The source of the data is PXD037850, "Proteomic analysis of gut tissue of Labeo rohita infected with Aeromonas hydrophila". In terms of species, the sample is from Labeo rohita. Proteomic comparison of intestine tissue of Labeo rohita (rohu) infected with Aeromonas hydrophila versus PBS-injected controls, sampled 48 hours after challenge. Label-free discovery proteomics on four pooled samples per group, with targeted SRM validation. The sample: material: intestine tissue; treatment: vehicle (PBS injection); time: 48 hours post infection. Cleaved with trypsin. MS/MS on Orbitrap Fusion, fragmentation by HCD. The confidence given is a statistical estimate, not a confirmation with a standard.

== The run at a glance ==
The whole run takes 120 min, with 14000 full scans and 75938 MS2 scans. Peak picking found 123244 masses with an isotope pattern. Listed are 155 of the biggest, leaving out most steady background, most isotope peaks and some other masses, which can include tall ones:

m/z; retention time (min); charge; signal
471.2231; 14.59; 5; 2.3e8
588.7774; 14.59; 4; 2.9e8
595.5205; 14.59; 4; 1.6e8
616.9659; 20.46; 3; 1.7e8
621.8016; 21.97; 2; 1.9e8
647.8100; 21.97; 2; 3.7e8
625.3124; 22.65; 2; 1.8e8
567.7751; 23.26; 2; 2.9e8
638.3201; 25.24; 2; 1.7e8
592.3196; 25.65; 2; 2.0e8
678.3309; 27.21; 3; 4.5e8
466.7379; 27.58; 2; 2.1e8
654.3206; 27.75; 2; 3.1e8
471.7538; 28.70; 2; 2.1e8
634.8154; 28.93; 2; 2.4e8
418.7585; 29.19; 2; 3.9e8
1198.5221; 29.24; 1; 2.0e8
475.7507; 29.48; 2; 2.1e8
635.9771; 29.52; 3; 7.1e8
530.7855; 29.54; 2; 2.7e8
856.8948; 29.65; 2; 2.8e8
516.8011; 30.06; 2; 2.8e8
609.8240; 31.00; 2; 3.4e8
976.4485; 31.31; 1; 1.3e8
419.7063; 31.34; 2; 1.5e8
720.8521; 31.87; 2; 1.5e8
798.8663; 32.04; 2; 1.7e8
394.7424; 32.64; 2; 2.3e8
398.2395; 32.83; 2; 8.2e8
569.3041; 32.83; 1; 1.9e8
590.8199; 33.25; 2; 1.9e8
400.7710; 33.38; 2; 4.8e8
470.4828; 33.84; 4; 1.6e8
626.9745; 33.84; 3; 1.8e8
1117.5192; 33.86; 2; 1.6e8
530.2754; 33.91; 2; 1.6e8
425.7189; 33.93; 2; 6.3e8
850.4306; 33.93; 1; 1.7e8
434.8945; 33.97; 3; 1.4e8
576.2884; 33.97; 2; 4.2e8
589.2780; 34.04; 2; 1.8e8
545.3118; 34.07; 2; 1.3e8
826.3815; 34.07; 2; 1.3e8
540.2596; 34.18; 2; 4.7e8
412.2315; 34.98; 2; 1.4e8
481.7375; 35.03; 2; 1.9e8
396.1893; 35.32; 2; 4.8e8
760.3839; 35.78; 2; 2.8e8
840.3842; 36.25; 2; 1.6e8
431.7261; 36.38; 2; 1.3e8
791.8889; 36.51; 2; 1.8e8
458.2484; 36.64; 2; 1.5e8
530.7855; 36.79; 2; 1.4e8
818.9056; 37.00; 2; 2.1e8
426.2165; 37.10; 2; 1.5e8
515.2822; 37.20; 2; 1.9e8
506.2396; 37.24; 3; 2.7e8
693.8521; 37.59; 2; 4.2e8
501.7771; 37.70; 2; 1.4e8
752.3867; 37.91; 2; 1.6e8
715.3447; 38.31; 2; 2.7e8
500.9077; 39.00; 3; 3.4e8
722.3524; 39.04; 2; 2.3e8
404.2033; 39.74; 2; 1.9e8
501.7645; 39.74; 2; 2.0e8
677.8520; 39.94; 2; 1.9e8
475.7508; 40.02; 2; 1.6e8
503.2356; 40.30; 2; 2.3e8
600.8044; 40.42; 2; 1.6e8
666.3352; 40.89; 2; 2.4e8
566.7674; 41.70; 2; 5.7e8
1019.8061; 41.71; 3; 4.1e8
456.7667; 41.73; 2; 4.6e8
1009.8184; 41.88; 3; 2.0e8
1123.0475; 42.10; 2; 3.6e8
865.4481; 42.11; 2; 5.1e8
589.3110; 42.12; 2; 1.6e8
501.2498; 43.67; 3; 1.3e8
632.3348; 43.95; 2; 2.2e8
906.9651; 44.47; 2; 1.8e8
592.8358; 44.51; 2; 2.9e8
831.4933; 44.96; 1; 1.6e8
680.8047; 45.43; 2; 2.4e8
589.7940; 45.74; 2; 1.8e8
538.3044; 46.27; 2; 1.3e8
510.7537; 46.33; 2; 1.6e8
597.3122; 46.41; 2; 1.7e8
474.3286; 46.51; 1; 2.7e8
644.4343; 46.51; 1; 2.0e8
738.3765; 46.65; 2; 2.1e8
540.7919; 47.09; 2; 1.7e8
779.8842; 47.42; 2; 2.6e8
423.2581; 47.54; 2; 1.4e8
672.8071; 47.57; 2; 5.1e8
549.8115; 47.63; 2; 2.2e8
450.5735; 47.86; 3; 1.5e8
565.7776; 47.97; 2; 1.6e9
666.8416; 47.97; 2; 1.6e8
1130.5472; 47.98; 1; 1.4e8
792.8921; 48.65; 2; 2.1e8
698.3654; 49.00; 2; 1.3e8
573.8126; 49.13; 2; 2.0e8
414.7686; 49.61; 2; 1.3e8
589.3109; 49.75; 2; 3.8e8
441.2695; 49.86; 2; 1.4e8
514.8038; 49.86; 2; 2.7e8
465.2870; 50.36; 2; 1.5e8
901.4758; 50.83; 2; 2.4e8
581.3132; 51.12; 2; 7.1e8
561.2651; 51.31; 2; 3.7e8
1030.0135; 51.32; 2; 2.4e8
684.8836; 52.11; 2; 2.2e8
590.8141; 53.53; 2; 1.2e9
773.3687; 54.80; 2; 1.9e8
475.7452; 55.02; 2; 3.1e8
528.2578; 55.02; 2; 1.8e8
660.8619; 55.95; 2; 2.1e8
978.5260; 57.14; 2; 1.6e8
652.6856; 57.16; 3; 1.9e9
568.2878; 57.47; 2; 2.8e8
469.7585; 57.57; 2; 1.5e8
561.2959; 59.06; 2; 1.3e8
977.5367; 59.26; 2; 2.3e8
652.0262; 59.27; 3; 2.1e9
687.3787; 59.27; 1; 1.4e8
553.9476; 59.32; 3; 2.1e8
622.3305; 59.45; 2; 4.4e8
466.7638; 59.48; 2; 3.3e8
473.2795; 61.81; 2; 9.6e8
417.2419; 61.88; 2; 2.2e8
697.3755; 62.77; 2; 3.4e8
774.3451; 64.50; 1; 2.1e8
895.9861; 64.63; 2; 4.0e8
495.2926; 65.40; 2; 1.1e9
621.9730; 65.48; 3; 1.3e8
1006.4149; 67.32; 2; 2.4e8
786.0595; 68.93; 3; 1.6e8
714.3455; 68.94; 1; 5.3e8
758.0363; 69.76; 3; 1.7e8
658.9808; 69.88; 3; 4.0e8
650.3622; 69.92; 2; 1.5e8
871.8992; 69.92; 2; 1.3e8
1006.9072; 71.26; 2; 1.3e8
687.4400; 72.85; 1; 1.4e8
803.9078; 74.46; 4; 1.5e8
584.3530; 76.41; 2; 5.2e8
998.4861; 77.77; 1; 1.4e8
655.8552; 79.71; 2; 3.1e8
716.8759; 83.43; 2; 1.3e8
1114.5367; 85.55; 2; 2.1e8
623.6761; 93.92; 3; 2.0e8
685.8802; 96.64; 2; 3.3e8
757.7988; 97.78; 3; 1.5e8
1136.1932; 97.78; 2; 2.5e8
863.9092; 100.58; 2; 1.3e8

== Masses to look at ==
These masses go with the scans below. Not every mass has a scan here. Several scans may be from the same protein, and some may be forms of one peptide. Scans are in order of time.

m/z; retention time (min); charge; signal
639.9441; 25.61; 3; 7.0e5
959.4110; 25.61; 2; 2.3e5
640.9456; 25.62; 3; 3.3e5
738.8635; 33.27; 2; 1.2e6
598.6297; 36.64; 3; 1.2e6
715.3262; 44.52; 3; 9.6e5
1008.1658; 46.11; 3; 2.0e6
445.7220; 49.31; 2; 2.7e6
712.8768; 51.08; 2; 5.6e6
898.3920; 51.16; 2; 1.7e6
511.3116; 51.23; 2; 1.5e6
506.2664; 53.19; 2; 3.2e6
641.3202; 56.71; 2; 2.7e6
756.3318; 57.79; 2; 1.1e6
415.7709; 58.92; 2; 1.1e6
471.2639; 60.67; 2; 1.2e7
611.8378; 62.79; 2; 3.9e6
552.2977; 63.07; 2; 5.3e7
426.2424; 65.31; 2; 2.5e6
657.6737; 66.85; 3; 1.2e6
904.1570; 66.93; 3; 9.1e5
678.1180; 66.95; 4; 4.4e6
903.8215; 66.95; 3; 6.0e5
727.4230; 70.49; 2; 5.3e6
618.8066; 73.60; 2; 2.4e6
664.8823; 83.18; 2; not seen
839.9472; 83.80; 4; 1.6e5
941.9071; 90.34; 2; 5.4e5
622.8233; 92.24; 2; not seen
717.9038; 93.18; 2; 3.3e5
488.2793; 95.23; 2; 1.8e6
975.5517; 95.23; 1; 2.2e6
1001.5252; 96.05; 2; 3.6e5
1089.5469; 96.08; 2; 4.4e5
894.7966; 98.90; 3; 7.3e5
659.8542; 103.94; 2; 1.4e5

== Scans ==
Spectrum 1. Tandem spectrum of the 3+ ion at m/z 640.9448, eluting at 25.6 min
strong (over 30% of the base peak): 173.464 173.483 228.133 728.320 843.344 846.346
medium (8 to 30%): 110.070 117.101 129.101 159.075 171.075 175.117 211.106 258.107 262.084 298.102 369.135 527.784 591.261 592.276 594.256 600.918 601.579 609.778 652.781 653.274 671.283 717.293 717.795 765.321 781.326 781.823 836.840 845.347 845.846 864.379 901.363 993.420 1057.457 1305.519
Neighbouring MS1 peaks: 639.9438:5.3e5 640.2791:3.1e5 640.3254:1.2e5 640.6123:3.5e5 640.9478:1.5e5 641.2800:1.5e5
Peptide call: VQEGAESC[+57.0215]TIDHC[+57.0215]QQR with an M+3 precursor (confidence 0.99)
Matched peaks:
imm. H	110.070
y1	175.117
b2-NH3	211.106
b2	228.133
int EGA	258.107
y4	591.261
y11 2+	717.293
y11 2+ 13C	717.795
y5	728.320
y13 2+	781.326
y13 2+ 13C	781.823
y14-H2O 2+	836.840
y6	843.344
y14 2+	845.846
y14 2+ 13C	846.346
y15-NH3 2+	901.363
b10-H2O	1057.457

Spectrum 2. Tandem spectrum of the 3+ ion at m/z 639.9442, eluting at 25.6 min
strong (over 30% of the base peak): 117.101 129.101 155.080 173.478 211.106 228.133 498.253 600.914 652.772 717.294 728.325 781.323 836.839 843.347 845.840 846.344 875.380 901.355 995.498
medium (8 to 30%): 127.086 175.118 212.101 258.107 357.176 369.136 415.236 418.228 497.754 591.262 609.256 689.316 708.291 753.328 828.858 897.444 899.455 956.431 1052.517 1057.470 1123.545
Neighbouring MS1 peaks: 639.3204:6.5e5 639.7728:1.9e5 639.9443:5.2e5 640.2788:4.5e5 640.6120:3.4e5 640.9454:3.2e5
Peptide call: VQEGAESC[+57.0215]TIDHC[+57.0215]QQR (confidence 0.99)
Matched peaks:
y1	175.118
b2-NH3	211.106
b2	228.133
int QE	258.107
b3	357.176
y4	591.262
y9 2+	609.256
y10 2+	652.772
y11-H2O 2+	708.291
y11 2+	717.294
y5	728.325
y13 2+	781.323
y14-H2O 2+	836.839
y6	843.347
y14 2+	845.840
y14 2+ 13C	846.344
y15-NH3 2+	901.355
y7	956.431
y8	1057.470

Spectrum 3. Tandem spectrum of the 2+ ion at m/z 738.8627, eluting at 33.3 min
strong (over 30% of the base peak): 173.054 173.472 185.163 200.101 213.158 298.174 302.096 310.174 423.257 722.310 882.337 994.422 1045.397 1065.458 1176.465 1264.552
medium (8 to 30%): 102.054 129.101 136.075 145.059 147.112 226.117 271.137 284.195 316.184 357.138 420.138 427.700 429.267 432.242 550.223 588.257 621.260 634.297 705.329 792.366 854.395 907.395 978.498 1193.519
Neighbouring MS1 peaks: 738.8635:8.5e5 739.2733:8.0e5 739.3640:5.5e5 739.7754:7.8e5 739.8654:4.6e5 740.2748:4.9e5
Peptide call: VLAQASDSASDGVEK (confidence 0.99)
Matched peaks:
imm. E	102.054
y1-H2O	129.101
y1	147.112
a2	185.163
b2	213.158
int AQA	271.137
b3	284.195
y4	432.242
y12-H2O 2+	588.257
y6	634.297
y7	705.329
y8	792.366
y9	907.395
y10	994.422
y11	1065.458
y12	1193.519
y13	1264.552

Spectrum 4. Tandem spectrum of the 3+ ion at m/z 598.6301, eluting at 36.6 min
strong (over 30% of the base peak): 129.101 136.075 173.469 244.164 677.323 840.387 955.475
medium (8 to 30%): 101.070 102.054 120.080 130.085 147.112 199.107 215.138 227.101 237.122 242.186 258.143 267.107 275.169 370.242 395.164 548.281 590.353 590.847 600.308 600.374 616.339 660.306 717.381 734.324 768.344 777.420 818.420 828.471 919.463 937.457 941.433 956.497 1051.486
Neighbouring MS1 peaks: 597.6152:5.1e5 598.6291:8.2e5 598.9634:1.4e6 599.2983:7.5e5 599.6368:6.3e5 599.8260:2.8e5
Peptide call: IKQPEEGATYEC[+57.0215]IQK (confidence 0.99)
Matched peaks:
imm. Q	101.070
imm. E	102.054
y1-H2O	129.101
y1-NH3	130.085
imm. Y	136.075
y1	147.112
b2	242.186
y2-NH3	258.143
y2	275.169
b3	370.242
y4	548.281
y5	677.323
y6	840.387
b9-NH3	937.457
y7	941.433
y9-H2O	1051.486

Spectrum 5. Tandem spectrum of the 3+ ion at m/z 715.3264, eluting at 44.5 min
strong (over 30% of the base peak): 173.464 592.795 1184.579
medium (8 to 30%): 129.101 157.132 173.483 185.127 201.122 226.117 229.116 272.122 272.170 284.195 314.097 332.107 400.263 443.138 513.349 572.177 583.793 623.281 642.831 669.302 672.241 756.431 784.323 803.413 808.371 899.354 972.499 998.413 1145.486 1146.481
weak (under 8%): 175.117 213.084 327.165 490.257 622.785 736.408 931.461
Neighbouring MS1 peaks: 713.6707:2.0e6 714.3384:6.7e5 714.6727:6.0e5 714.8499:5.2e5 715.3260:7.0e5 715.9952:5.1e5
Peptide call: GDVEEDDTVPDSEQDIKPR (confidence 0.90)
Matched peaks:
y1	175.117
int TV	201.122
int PD	213.084
int VE	229.116
b3	272.122
y2	272.170
int DDT-H2O	314.097
int DDT	332.107
y3	400.263
y4	513.349
y10-H2O 2+	583.793
y10 2+	592.795
int PDSEQD	672.241
y6	756.431
y8	972.499
y10	1184.579

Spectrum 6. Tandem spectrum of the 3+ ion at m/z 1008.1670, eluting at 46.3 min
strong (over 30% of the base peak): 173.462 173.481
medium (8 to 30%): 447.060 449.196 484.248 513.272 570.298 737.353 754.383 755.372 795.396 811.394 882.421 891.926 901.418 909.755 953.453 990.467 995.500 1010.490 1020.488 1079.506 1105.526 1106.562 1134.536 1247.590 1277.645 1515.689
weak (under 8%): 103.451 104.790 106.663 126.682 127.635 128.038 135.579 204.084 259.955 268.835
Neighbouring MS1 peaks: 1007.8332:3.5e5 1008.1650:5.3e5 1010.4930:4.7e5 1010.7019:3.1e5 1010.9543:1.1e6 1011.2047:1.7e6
Peptide call: unknown

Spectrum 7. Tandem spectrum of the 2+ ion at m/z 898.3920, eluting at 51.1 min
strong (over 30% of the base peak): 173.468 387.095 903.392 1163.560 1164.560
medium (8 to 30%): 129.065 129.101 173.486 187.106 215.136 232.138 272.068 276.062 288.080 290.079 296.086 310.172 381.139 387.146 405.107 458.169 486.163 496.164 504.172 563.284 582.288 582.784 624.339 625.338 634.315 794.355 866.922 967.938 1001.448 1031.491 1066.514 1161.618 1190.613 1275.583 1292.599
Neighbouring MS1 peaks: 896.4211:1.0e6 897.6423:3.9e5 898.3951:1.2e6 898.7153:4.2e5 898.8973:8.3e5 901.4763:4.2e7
Peptide call: EC[+57.0215]DVEPNDNVNSIYK (confidence 0.99)
Matched peaks:
y1-H2O	129.101
b2-H2O	272.068
b2	290.079
y2	310.172
b3-H2O	387.095
b3	405.107
b4-H2O	486.163
b4	504.172
y10 2+	582.288
y10 2+ 13C	582.784
y5	624.339
y9	1066.514
y10	1163.560
y10 13C	1164.560
y11-NH3	1275.583
y11	1292.599

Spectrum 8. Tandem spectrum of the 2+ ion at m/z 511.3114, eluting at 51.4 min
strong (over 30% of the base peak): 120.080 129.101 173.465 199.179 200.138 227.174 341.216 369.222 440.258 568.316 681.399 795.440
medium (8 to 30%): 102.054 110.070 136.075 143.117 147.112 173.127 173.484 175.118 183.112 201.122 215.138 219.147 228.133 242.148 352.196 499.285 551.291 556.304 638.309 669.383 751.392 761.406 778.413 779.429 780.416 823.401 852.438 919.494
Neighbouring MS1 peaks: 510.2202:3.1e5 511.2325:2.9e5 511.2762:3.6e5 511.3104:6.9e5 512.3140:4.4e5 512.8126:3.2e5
Peptide call: LLNIQAPPR (confidence 0.99)
Matched peaks:
y1	175.118
a2	199.179
int LN-CO	200.138
b2	227.174
int LN	228.133
int IQ	242.148
b3	341.216
y3-NH3	352.196
y3	369.222
y4	440.258
y5-NH3	551.291
y5	568.316
y6	681.399
y7-NH3	778.413
y7	795.440

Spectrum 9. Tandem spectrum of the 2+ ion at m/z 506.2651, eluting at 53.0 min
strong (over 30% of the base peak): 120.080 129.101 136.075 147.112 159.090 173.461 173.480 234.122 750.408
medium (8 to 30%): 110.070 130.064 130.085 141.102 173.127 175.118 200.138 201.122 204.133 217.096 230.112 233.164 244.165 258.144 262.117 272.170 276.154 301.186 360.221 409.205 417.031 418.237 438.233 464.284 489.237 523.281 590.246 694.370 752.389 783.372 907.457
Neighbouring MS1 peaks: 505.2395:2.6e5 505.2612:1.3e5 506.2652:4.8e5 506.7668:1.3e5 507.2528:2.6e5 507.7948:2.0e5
Peptide call: NFGGIYGVGK (confidence 0.98)
Matched peaks:
imm. F	120.080
y1-H2O	129.101
y1-NH3	130.085
imm. Y	136.075
y1	147.112
y2	204.133
a2	234.122
b2	262.117
y4	360.221
b5	489.237
y5	523.281
y8	750.408

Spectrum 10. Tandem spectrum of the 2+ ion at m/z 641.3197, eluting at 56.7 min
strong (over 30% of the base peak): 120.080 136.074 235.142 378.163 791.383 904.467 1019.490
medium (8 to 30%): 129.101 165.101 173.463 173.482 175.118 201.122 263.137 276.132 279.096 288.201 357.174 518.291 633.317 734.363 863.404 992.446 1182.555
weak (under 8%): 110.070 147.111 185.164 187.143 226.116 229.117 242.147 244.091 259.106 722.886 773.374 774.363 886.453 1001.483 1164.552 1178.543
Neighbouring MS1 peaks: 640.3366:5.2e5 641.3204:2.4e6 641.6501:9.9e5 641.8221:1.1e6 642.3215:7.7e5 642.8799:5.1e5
Peptide call: VYDLGTDTELR (confidence 0.99)
Matched peaks:
imm. Y	136.074
y1	175.118
int DL-CO	201.122
int DL	229.117
a2	235.142
b2	263.137
int YD	279.096
y2	288.201
b3	378.163
y4	518.291
y5	633.317
y6	734.363
y7-H2O	773.374
y7-NH3	774.363
y7	791.383
y8-H2O	886.453
y8	904.467
y9-H2O	1001.483
y9	1019.490
y10-H2O	1164.552
y10	1182.555

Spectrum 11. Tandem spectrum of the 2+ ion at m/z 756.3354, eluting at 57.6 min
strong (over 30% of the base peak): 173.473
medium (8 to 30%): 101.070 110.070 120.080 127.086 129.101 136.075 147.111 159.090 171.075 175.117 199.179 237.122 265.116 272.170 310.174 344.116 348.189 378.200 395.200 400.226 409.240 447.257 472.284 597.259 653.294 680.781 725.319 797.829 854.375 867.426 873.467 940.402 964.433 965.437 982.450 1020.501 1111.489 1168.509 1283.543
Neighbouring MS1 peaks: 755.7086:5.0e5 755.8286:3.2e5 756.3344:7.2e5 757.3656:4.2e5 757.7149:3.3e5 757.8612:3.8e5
Peptide call: NNDWDTLGSGYNR (confidence 0.85)
Matched peaks:
imm. Y	136.075
imm. W	159.090
y1	175.117
b3	344.116
y6	653.294
y8	867.426
y9-H2O	964.433
y9-H2O 13C	965.437
y9	982.450
y11	1283.543

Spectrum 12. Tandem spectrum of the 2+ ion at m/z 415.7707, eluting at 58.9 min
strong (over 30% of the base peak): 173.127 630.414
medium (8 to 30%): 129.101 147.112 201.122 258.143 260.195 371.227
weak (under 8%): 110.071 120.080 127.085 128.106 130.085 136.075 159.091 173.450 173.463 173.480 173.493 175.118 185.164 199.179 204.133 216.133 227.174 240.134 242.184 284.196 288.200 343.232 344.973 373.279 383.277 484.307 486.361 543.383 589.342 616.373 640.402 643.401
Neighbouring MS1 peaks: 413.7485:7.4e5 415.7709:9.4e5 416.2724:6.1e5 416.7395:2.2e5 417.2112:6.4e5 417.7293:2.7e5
Peptide call: SLSGLILK (confidence 0.95)
Matched peaks:
y1-H2O	129.101
y1-NH3	130.085
y1	147.112
a2	173.127
int LI-CO	199.179
b2	201.122
int LI	227.174
int LSG-H2O	240.134
y2-H2O	242.184
int LSG	258.143
y2	260.195
int GLI	284.196
int LSGL	371.227
y3	373.279
y4	486.361
y5	543.383
y6	630.414

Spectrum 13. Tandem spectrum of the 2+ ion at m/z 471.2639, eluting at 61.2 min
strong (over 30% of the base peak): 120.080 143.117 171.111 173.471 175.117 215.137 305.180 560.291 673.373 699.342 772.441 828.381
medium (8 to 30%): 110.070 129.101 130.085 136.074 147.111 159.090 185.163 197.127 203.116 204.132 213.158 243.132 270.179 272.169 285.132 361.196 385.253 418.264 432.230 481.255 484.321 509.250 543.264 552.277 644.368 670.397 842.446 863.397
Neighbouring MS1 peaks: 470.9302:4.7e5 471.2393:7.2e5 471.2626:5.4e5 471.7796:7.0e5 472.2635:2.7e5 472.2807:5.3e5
Peptide call: VGDWVIPR (confidence 0.99)
Matched peaks:
a2	129.101
imm. W	159.090
y1	175.117
y2	272.169
y3	385.253
y4	484.321
y5	670.397
y7	842.446
Probable second peptide in the scan: GIVLQAWR, charge 2, m/z 471.78; its peaks: b2 171.111, b3 270.179, y2 361.196, y3 432.230, y4 560.291, y5 673.373, y6 772.441

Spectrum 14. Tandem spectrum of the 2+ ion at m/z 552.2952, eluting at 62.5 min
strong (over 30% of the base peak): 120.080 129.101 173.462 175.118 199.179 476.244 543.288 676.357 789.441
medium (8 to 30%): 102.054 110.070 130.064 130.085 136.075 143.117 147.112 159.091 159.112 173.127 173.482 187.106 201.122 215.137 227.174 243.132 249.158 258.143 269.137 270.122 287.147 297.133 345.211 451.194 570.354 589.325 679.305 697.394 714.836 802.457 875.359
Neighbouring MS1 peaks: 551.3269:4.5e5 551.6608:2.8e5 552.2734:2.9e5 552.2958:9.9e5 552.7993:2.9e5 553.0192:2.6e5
Peptide call: QWLSLTAER (confidence 0.99)
Matched peaks:
imm. E	102.054
imm. W	159.091
int LS-CO	173.127
y1	175.118
int LS	201.122
int LT	215.137
a2	287.147
b2-H2O	297.133
y4	476.244
p-H2O 2+	543.288
y5	589.325
y6	676.357
y7	789.441

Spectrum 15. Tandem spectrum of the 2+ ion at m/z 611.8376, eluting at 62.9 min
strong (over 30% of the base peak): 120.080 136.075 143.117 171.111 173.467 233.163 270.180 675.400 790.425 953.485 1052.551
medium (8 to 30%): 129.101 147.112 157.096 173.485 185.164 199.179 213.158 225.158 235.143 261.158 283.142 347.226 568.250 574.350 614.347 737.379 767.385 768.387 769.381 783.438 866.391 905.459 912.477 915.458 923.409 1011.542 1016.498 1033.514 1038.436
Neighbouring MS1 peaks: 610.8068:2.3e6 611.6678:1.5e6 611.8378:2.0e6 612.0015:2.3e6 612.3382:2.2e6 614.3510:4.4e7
Peptide call: GIVYDTGGLSIK (confidence 0.99)
Matched peaks:
y1-H2O	129.101
imm. Y	136.075
a2	143.117
y1	147.112
b2	171.111
int IV-CO	185.164
int IV	213.158
b3	270.180
y3	347.226
y6	574.350
y7	675.400
y8	790.425
y9	953.485
y10	1052.551

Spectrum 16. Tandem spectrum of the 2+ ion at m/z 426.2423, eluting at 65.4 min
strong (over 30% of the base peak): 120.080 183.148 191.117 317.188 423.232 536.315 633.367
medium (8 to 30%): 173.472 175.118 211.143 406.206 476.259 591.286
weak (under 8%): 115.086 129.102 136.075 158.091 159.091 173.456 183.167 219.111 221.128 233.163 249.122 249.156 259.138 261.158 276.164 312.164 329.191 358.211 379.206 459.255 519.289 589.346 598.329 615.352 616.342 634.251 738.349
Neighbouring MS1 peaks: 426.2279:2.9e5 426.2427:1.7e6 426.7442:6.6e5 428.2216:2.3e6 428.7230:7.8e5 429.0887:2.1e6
Peptide call: AFPLFTR (confidence 0.99)
Matched peaks:
imm. F	120.080
y1-NH3	158.091
y1	175.118
int PL-CO	183.148
a2	191.117
int PL	211.143
b2	219.111
int FT-CO	221.128
int LF-CO	233.163
int FT	249.122
y2-NH3	259.138
int LF	261.158
y2	276.164
y5 2+	317.188
int FPL	358.211
y3-NH3	406.206
y3	423.232
int PLFT	459.255
y4-NH3	519.289
y4	536.315
y5-H2O	615.352
y5-NH3	616.342
y5	633.367

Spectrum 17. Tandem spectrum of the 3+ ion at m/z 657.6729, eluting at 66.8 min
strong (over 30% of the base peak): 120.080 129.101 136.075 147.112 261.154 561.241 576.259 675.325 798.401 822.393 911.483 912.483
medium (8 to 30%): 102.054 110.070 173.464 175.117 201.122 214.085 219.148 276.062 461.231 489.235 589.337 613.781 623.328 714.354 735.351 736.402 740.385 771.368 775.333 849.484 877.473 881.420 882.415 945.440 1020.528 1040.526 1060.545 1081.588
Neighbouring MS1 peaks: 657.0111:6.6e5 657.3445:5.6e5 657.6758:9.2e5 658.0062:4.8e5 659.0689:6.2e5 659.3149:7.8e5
Peptide call: IPHQLFINGEFVDAEGGK (confidence 0.99)
Matched peaks:
imm. E	102.054
imm. H	110.070
imm. F	120.080
y1-H2O	129.101
y1	147.112
y3	261.154
y5	461.231
y6	576.259
b5	589.337
int PHQLF	623.328
y7	675.325
b6	736.402
y8	822.393
b7	849.484

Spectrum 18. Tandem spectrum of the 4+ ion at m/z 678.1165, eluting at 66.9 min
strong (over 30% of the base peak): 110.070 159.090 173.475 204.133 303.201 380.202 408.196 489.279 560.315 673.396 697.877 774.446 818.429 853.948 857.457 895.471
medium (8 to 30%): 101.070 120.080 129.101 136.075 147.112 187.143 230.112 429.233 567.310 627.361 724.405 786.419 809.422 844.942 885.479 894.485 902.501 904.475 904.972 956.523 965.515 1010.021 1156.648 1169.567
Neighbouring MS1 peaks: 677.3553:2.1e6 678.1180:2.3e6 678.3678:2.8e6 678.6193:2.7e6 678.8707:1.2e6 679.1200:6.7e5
Peptide call: AAQHPPALAVLSHTPSGATQTIAWVGK (confidence 0.99)
Matched peaks:
imm. Q	101.070
imm. H	110.070
y1-H2O	129.101
y1	147.112
imm. W	159.090
y2	204.133
int TQ	230.112
y3	303.201
a4	380.202
b4	408.196
b9 2+	429.233
y4	489.279
y5	560.315
y6	673.396
b14 2+	697.877
y7	774.446
b8	786.419
b17-H2O 2+	809.422
b17 2+	818.429
b18-H2O 2+	844.942
b18 2+	853.948
b9	857.457
y8-NH3	885.479
b19-H2O 2+	895.471
y8	902.501
b19 2+	904.475
b19 2+ 13C	904.972
b10	956.523
b21-H2O 2+	1010.021
b12	1156.648

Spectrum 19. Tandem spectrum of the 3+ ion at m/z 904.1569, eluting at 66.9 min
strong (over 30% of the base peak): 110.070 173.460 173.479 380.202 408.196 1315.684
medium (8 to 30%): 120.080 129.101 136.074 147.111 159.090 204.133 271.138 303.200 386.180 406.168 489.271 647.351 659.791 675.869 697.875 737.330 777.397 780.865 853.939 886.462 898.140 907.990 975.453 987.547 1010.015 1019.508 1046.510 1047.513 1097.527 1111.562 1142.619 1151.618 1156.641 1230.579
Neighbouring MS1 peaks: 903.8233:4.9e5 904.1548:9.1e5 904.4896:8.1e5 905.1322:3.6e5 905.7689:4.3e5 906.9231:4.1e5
Peptide call: AAQHPPALAVLSHTPSGATQTIAWVGK with an M+1 precursor (confidence 0.90)
Matched peaks:
imm. H	110.070
y1-H2O	129.101
y1	147.111
imm. W	159.090
y2	204.133
b3	271.138
y3	303.200
a4	380.202
b4	408.196
y4	489.271
b13 2+	647.351
b14 2+	697.875
y15 2+	777.397
b18 2+	853.939
p-NH3 3+	898.140
b21-H2O 2+	1010.015
y23-H2O 2+	1142.619
y23 2+	1151.618
b12	1156.641
y13	1315.684

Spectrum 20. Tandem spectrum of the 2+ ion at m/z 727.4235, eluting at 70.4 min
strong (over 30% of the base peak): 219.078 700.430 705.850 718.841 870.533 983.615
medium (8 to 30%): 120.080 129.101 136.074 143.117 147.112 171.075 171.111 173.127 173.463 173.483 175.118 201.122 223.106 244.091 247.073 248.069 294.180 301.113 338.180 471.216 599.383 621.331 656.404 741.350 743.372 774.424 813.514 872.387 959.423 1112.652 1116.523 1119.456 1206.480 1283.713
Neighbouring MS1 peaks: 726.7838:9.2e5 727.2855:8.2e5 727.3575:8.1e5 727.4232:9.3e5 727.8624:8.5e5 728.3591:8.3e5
Peptide call: AVGNELGITPTIIR (confidence 0.99)
Matched peaks:
a2	143.117
b2	171.111
y1	175.118
int GNE	301.113
b5	471.216
y5	599.383
y6	700.430
y7	813.514
y8	870.533
y9	983.615
y10	1112.652
y12	1283.713

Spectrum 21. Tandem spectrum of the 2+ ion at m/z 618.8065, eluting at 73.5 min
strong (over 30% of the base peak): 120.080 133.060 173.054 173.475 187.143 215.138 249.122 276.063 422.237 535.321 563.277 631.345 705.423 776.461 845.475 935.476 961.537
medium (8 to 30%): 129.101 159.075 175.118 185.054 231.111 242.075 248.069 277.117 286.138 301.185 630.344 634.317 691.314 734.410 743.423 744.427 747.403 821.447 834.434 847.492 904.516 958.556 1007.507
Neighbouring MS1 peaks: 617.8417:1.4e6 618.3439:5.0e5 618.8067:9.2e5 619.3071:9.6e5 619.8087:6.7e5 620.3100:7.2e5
Peptide call: DC[+57.0215]GGAAAVLGAFK (confidence 0.99)
Matched peaks:
imm. F	120.080
y1-H2O	129.101
a2	248.069
b2	276.063
y4	422.237
y5	535.321
y7	705.423
y8	776.461
y9	847.492
y10	904.516
y11	961.537

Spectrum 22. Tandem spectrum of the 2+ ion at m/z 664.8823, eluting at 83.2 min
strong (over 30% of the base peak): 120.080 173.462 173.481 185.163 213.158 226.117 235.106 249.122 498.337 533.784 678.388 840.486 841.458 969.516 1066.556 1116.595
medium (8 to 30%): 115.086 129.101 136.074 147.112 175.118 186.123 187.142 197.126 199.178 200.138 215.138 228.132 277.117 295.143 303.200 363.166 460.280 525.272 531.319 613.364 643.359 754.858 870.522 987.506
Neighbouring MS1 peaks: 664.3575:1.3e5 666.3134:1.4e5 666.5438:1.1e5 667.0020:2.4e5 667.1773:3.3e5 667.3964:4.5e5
Peptide call: VIFEGGIDPLLR (confidence 0.90)
Matched peaks:
imm. F	120.080
y1	175.118
a2	185.163
b2	213.158
int GGI	228.132
y4	498.337
y5	613.364
y8	840.486
y10	1116.595

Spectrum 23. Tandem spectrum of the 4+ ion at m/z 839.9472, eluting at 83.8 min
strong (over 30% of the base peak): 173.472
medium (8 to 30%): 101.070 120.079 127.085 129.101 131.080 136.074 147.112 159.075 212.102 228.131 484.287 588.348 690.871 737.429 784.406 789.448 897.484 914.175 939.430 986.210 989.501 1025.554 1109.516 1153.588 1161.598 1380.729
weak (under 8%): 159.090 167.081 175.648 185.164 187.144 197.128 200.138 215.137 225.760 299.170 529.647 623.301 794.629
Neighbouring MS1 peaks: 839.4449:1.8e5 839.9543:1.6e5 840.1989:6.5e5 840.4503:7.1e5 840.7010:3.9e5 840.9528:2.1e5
Peptide call: ASAGDSEPQSRPVLIVGQLANLQQINWTHVK (confidence 0.60)
Matched peaks:
imm. Q	101.070
y1-H2O	129.101
a2	131.080
y1	147.112
b2	159.075
imm. W	159.090
b3-H2O	212.102
int GQL	299.170
y4	484.287
y11 2+	690.871
y6	784.406
y7	897.484
y8	1025.554
y9	1153.588
y11	1380.729

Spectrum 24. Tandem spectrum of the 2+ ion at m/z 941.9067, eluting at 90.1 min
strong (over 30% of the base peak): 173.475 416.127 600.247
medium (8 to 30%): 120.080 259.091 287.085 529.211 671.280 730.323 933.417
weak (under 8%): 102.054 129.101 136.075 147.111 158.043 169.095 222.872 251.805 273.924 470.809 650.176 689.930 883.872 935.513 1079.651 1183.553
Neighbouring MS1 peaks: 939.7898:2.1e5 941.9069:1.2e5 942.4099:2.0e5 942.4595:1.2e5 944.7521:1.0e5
Peptide call: not identified

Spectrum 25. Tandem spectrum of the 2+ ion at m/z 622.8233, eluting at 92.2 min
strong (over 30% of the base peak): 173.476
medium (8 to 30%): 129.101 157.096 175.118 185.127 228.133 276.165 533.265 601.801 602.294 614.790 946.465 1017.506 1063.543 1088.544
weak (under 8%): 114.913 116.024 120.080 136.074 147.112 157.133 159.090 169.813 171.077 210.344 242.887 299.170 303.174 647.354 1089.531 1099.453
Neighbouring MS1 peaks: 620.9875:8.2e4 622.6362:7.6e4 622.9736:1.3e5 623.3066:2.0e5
Peptide call: [+43.0058]-LAANWLTEQR (confidence 0.90)
Matched peaks:
a1	129.101
b1	157.096
imm. W	159.090
y1	175.118
b2	228.133
b3	299.170
y2	303.174
y4	533.265
y7	946.465
y8	1017.506
y9	1088.544

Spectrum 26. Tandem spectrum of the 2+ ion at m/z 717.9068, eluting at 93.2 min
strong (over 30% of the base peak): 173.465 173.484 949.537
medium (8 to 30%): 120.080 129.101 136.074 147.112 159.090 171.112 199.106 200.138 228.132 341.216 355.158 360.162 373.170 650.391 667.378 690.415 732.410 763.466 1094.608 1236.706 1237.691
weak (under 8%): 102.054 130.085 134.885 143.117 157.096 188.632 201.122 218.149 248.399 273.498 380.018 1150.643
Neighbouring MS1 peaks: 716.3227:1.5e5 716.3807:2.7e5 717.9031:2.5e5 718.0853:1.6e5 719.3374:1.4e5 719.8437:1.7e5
Peptide call: TPSSIWLTAFIAK (confidence 0.99)
Matched peaks:
imm. F	120.080
y1-H2O	129.101
y1-NH3	130.085
y1	147.112
imm. W	159.090
a2	171.112
b2	199.106
y2-H2O	200.138
y2-NH3	201.122
y2	218.149
b4-H2O	355.158
b4	373.170
y6	650.391
y12 2+	667.378
y7	763.466
y8	949.537
y11	1236.706

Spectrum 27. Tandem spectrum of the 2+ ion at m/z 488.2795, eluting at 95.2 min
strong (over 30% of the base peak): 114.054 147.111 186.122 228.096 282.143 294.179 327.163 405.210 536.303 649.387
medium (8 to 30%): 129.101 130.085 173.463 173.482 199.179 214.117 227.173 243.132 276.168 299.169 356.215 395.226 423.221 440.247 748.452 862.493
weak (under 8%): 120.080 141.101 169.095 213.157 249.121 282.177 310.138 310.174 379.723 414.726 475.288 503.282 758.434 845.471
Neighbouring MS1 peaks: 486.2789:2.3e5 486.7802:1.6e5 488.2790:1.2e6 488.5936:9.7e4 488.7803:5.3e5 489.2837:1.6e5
Peptide call: [+42.0106]-ANVLLEFK (confidence 0.99)
Matched peaks:
b1	114.054
imm. F	120.080
y1-H2O	129.101
y1-NH3	130.085
y1	147.111
int NV-CO	186.122
int LL-CO	199.179
int VL	213.157
int NV	214.117
int LL	227.173
b2	228.096
int LE	243.132
y2-H2O	276.168
y2	294.179
a3	299.169
b3-NH3	310.138
b3	327.163
int LLE	356.215
y3-H2O	405.210
y3	423.221
b4	440.247
int LLEF	503.282
y4	536.303
y5	649.387
y6	748.452
y7-NH3	845.471
y7	862.493

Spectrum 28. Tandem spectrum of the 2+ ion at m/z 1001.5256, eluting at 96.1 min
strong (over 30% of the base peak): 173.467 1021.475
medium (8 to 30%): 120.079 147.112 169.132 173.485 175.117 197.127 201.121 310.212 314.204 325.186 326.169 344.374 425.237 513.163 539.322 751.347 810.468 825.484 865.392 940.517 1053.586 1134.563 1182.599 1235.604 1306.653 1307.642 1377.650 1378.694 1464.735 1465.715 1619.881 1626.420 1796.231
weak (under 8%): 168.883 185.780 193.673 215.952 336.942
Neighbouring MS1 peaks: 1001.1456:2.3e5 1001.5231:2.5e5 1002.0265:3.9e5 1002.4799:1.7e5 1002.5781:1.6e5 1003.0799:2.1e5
Peptide call: DIPVLSAATLGVNPC[+57.0215]TAFR (confidence 0.99)
Matched peaks:
imm. F	120.079
y1	175.117
a2	201.121
int IPV	310.212
b3	326.169
b4	425.237
y6	751.347
y7	865.392
y9	1021.475
y10	1134.563
y11	1235.604
y12	1306.653
y14	1464.735

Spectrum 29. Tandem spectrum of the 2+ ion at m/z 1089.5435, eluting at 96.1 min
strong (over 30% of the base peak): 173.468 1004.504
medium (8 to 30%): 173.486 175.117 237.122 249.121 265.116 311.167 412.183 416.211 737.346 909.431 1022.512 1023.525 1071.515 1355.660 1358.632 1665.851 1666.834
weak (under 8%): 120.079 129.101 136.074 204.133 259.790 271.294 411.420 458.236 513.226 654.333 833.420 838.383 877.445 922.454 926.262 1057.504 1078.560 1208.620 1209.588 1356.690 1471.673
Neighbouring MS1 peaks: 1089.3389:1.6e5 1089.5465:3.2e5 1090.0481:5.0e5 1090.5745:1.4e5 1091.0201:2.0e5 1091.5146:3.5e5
Peptide call: TYFTPGGVFSVLATGTYPDGK (confidence 0.99)
Matched peaks:
imm. F	120.079
y1-H2O	129.101
imm. Y	136.074
y2	204.133
a2	237.122
int FT	249.121
b2	265.116
int PGGV	311.167
b3	412.183
y4	416.211
int PGGVF	458.236
b4	513.226
y7	737.346
y17 2+	833.420
y8	838.383
y9	909.431
y10-H2O	1004.504
y10	1022.512
b10	1057.504
y12	1208.620
y13	1355.660
y17	1665.851

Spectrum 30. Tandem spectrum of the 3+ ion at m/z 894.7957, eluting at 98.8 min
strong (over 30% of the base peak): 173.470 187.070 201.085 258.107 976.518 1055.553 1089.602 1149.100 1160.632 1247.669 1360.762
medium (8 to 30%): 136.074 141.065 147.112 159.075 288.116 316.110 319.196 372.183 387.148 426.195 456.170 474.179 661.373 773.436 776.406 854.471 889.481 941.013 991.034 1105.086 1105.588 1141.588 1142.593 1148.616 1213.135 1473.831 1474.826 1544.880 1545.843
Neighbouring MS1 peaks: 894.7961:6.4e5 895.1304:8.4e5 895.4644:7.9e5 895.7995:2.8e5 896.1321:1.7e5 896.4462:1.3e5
Peptide call: ADAESVETTAYALLSALSLDDKVTAK (confidence 0.99)
Matched peaks:
imm. Y	136.074
y1	147.112
a2	159.075
b2	187.070
int AE	201.085
b3	258.107
int AES	288.116
int DAE	316.110
y3	319.196
b4	387.148
b5-H2O	456.170
b5	474.179
y6	661.373
y7	776.406
y16 2+	854.471
y8	889.481
y9	976.518
y19 2+	991.034
y20 2+	1055.553
y10	1089.602
y21 2+	1105.086
y21 2+ 13C	1105.588
y22 2+	1148.616
y11	1160.632
y23 2+	1213.135
y12	1247.669
y13	1360.762
y14	1473.831
y14 13C	1474.826
y15	1544.880

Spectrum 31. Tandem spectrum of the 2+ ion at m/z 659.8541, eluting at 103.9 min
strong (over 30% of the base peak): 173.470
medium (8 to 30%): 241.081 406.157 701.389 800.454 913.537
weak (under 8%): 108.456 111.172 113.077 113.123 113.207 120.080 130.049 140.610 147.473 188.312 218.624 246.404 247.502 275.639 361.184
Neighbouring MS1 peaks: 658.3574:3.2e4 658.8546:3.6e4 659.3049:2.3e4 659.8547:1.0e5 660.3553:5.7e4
Peptide call: [+42.0106]-SEFLVNLLGER (confidence 0.99)
Matched peaks:
imm. F	120.080
b1	130.049
b2-H2O	241.081
b3	406.157
y6	701.389
y7	800.454
y8	913.537

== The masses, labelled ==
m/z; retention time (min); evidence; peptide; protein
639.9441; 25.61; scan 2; VQEGAESC[+57.0215]TIDHC[+57.0215]QQR; Methionine adenosyltransferase 2 subunit beta (A0A498LGG2)
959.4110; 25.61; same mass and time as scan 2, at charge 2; VQEGAESC[+57.0215]TIDHC[+57.0215]QQR; Methionine adenosyltransferase 2 subunit beta (A0A498LGG2)
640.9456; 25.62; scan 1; VQEGAESC[+57.0215]TIDHC[+57.0215]QQR with an M+3 precursor; Methionine adenosyltransferase 2 subunit beta (A0A498LGG2)
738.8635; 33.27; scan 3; VLAQASDSASDGVEK; Complement C4-like protein (A0A498MG16)
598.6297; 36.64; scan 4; IKQPEEGATYEC[+57.0215]IQK; 10-formyltetrahydrofolate dehydrogenase (A0ABQ8ML57)
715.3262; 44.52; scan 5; GDVEEDDTVPDSEQDIKPR; Transportin-2 (A0ABQ8MZ58)
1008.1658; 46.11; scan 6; not assigned; -
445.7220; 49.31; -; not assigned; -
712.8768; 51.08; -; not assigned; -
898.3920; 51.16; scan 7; EC[+57.0215]DVEPNDNVNSIYK; 10-formyltetrahydrofolate dehydrogenase (A0ABQ8ML57)
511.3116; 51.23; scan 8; LLNIQAPPR; Kin of IRRE-like protein 1 (A0A498MYS8)
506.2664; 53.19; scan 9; NFGGIYGVGK; Putative aminopeptidase NPEPL1 (A0A498MZQ6)
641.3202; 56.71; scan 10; VYDLGTDTELR; Complement C4-like protein (A0A498MG16)
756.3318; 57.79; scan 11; NNDWDTLGSGYNR; Methionine adenosyltransferase 2 subunit beta (A0A498LGG2)
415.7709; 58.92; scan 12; SLSGLILK; Transportin-2 (A0ABQ8MZ58)
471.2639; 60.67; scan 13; VGDWVIPR; non-specific serine/threonine protein kinase (A0A498LT82)
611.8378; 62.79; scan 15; GIVYDTGGLSIK; Putative aminopeptidase NPEPL1 (A0A498MZQ6)
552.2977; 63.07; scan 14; QWLSLTAER; Complement C4-like protein (A0A498MG16)
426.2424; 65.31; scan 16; AFPLFTR; Putative aminopeptidase NPEPL1 (A0A498MZQ6)
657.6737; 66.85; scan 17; IPHQLFINGEFVDAEGGK; 10-formyltetrahydrofolate dehydrogenase (A0ABQ8ML57)
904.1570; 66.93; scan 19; AAQHPPALAVLSHTPSGATQTIAWVGK with an M+1 precursor; Putative aminopeptidase NPEPL1 (A0A498MZQ6)
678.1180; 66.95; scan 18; AAQHPPALAVLSHTPSGATQTIAWVGK; Putative aminopeptidase NPEPL1 (A0A498MZQ6)
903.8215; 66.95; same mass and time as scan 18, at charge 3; AAQHPPALAVLSHTPSGATQTIAWVGK; Putative aminopeptidase NPEPL1 (A0A498MZQ6)
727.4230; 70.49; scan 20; AVGNELGITPTIIR; Putative aminopeptidase NPEPL1 (A0A498MZQ6)
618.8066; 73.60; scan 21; DC[+57.0215]GGAAAVLGAFK; Putative aminopeptidase NPEPL1 (A0A498MZQ6)
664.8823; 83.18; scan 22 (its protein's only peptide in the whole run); VIFEGGIDPLLR; Eosinophil peroxidase-like isoform X1 (A0A498MS61) (rests on one peptide)
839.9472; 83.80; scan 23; ASAGDSEPQSRPVLIVGQLANLQQINWTHVK (uncertain); Putative aminopeptidase NPEPL1 (A0A498MZQ6), if the peptide is right
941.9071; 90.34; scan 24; not assigned; -
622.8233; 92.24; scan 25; [+43.0058]-LAANWLTEQR; Complement C4-like protein (A0A498MG16)
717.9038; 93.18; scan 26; TPSSIWLTAFIAK; Complement C4-like protein (A0A498MG16)
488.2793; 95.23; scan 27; [+42.0106]-ANVLLEFK; Putative aminopeptidase NPEPL1 (A0A498MZQ6)
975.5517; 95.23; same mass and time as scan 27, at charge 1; [+42.0106]-ANVLLEFK; Putative aminopeptidase NPEPL1 (A0A498MZQ6)
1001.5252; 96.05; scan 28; DIPVLSAATLGVNPC[+57.0215]TAFR; non-specific serine/threonine protein kinase (A0A498LT82)
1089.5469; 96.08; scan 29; TYFTPGGVFSVLATGTYPDGK; Complement C4-like protein (A0A498MG16)
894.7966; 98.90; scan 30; ADAESVETTAYALLSALSLDDKVTAK; Complement C4-like protein (A0A498MG16)
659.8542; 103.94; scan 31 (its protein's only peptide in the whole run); [+42.0106]-SEFLVNLLGER; Nucleoredoxin (A0A498LAH8) (rests on one peptide)

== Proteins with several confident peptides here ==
- Scans 1, 2 and 11: 2 peptides of Methionine adenosyltransferase 2 subunit beta (ROHU_011985, A0A498LGG2). These scans cover residues 490-502 and 642-657 of its 774 residues.
- Scans 3, 10, 14, 25, 26, 29 and 30: 7 peptides of Complement C4-like protein (ROHU_026056, A0A498MG16). These scans cover residues 349-369, 832-846, 934-942, 973-985, 1056-1066 and 1139-1174 of its 1614 residues.
- Scans 4, 7 and 17: 3 peptides of 10-formyltetrahydrofolate dehydrogenase (H4Q32_011961, A0ABQ8ML57). These scans cover residues 162-176, 202-216 and 440-457 of its 888 residues.
- Scans 5 and 12: 2 peptides of Transportin-2 (H4Q32_004757, A0ABQ8MZ58). These scans cover residues 170-177 and 417-435 of its 995 residues.
- Scans 9, 15, 16, 18, 19, 20, 21 and 27: 7 peptides of Putative aminopeptidase NPEPL1 (ROHU_020110, A0A498MZQ6). These scans cover residues 2-9, 130-136, 173-186, 194-242 and 253-265 of its 495 residues. Scan 23 may belong here too.
- Scans 13 and 28: 2 peptides of non-specific serine/threonine protein kinase (ROHU_010475, A0A498LT82). These scans cover residues 629-636 and 660-678 of its 880 residues.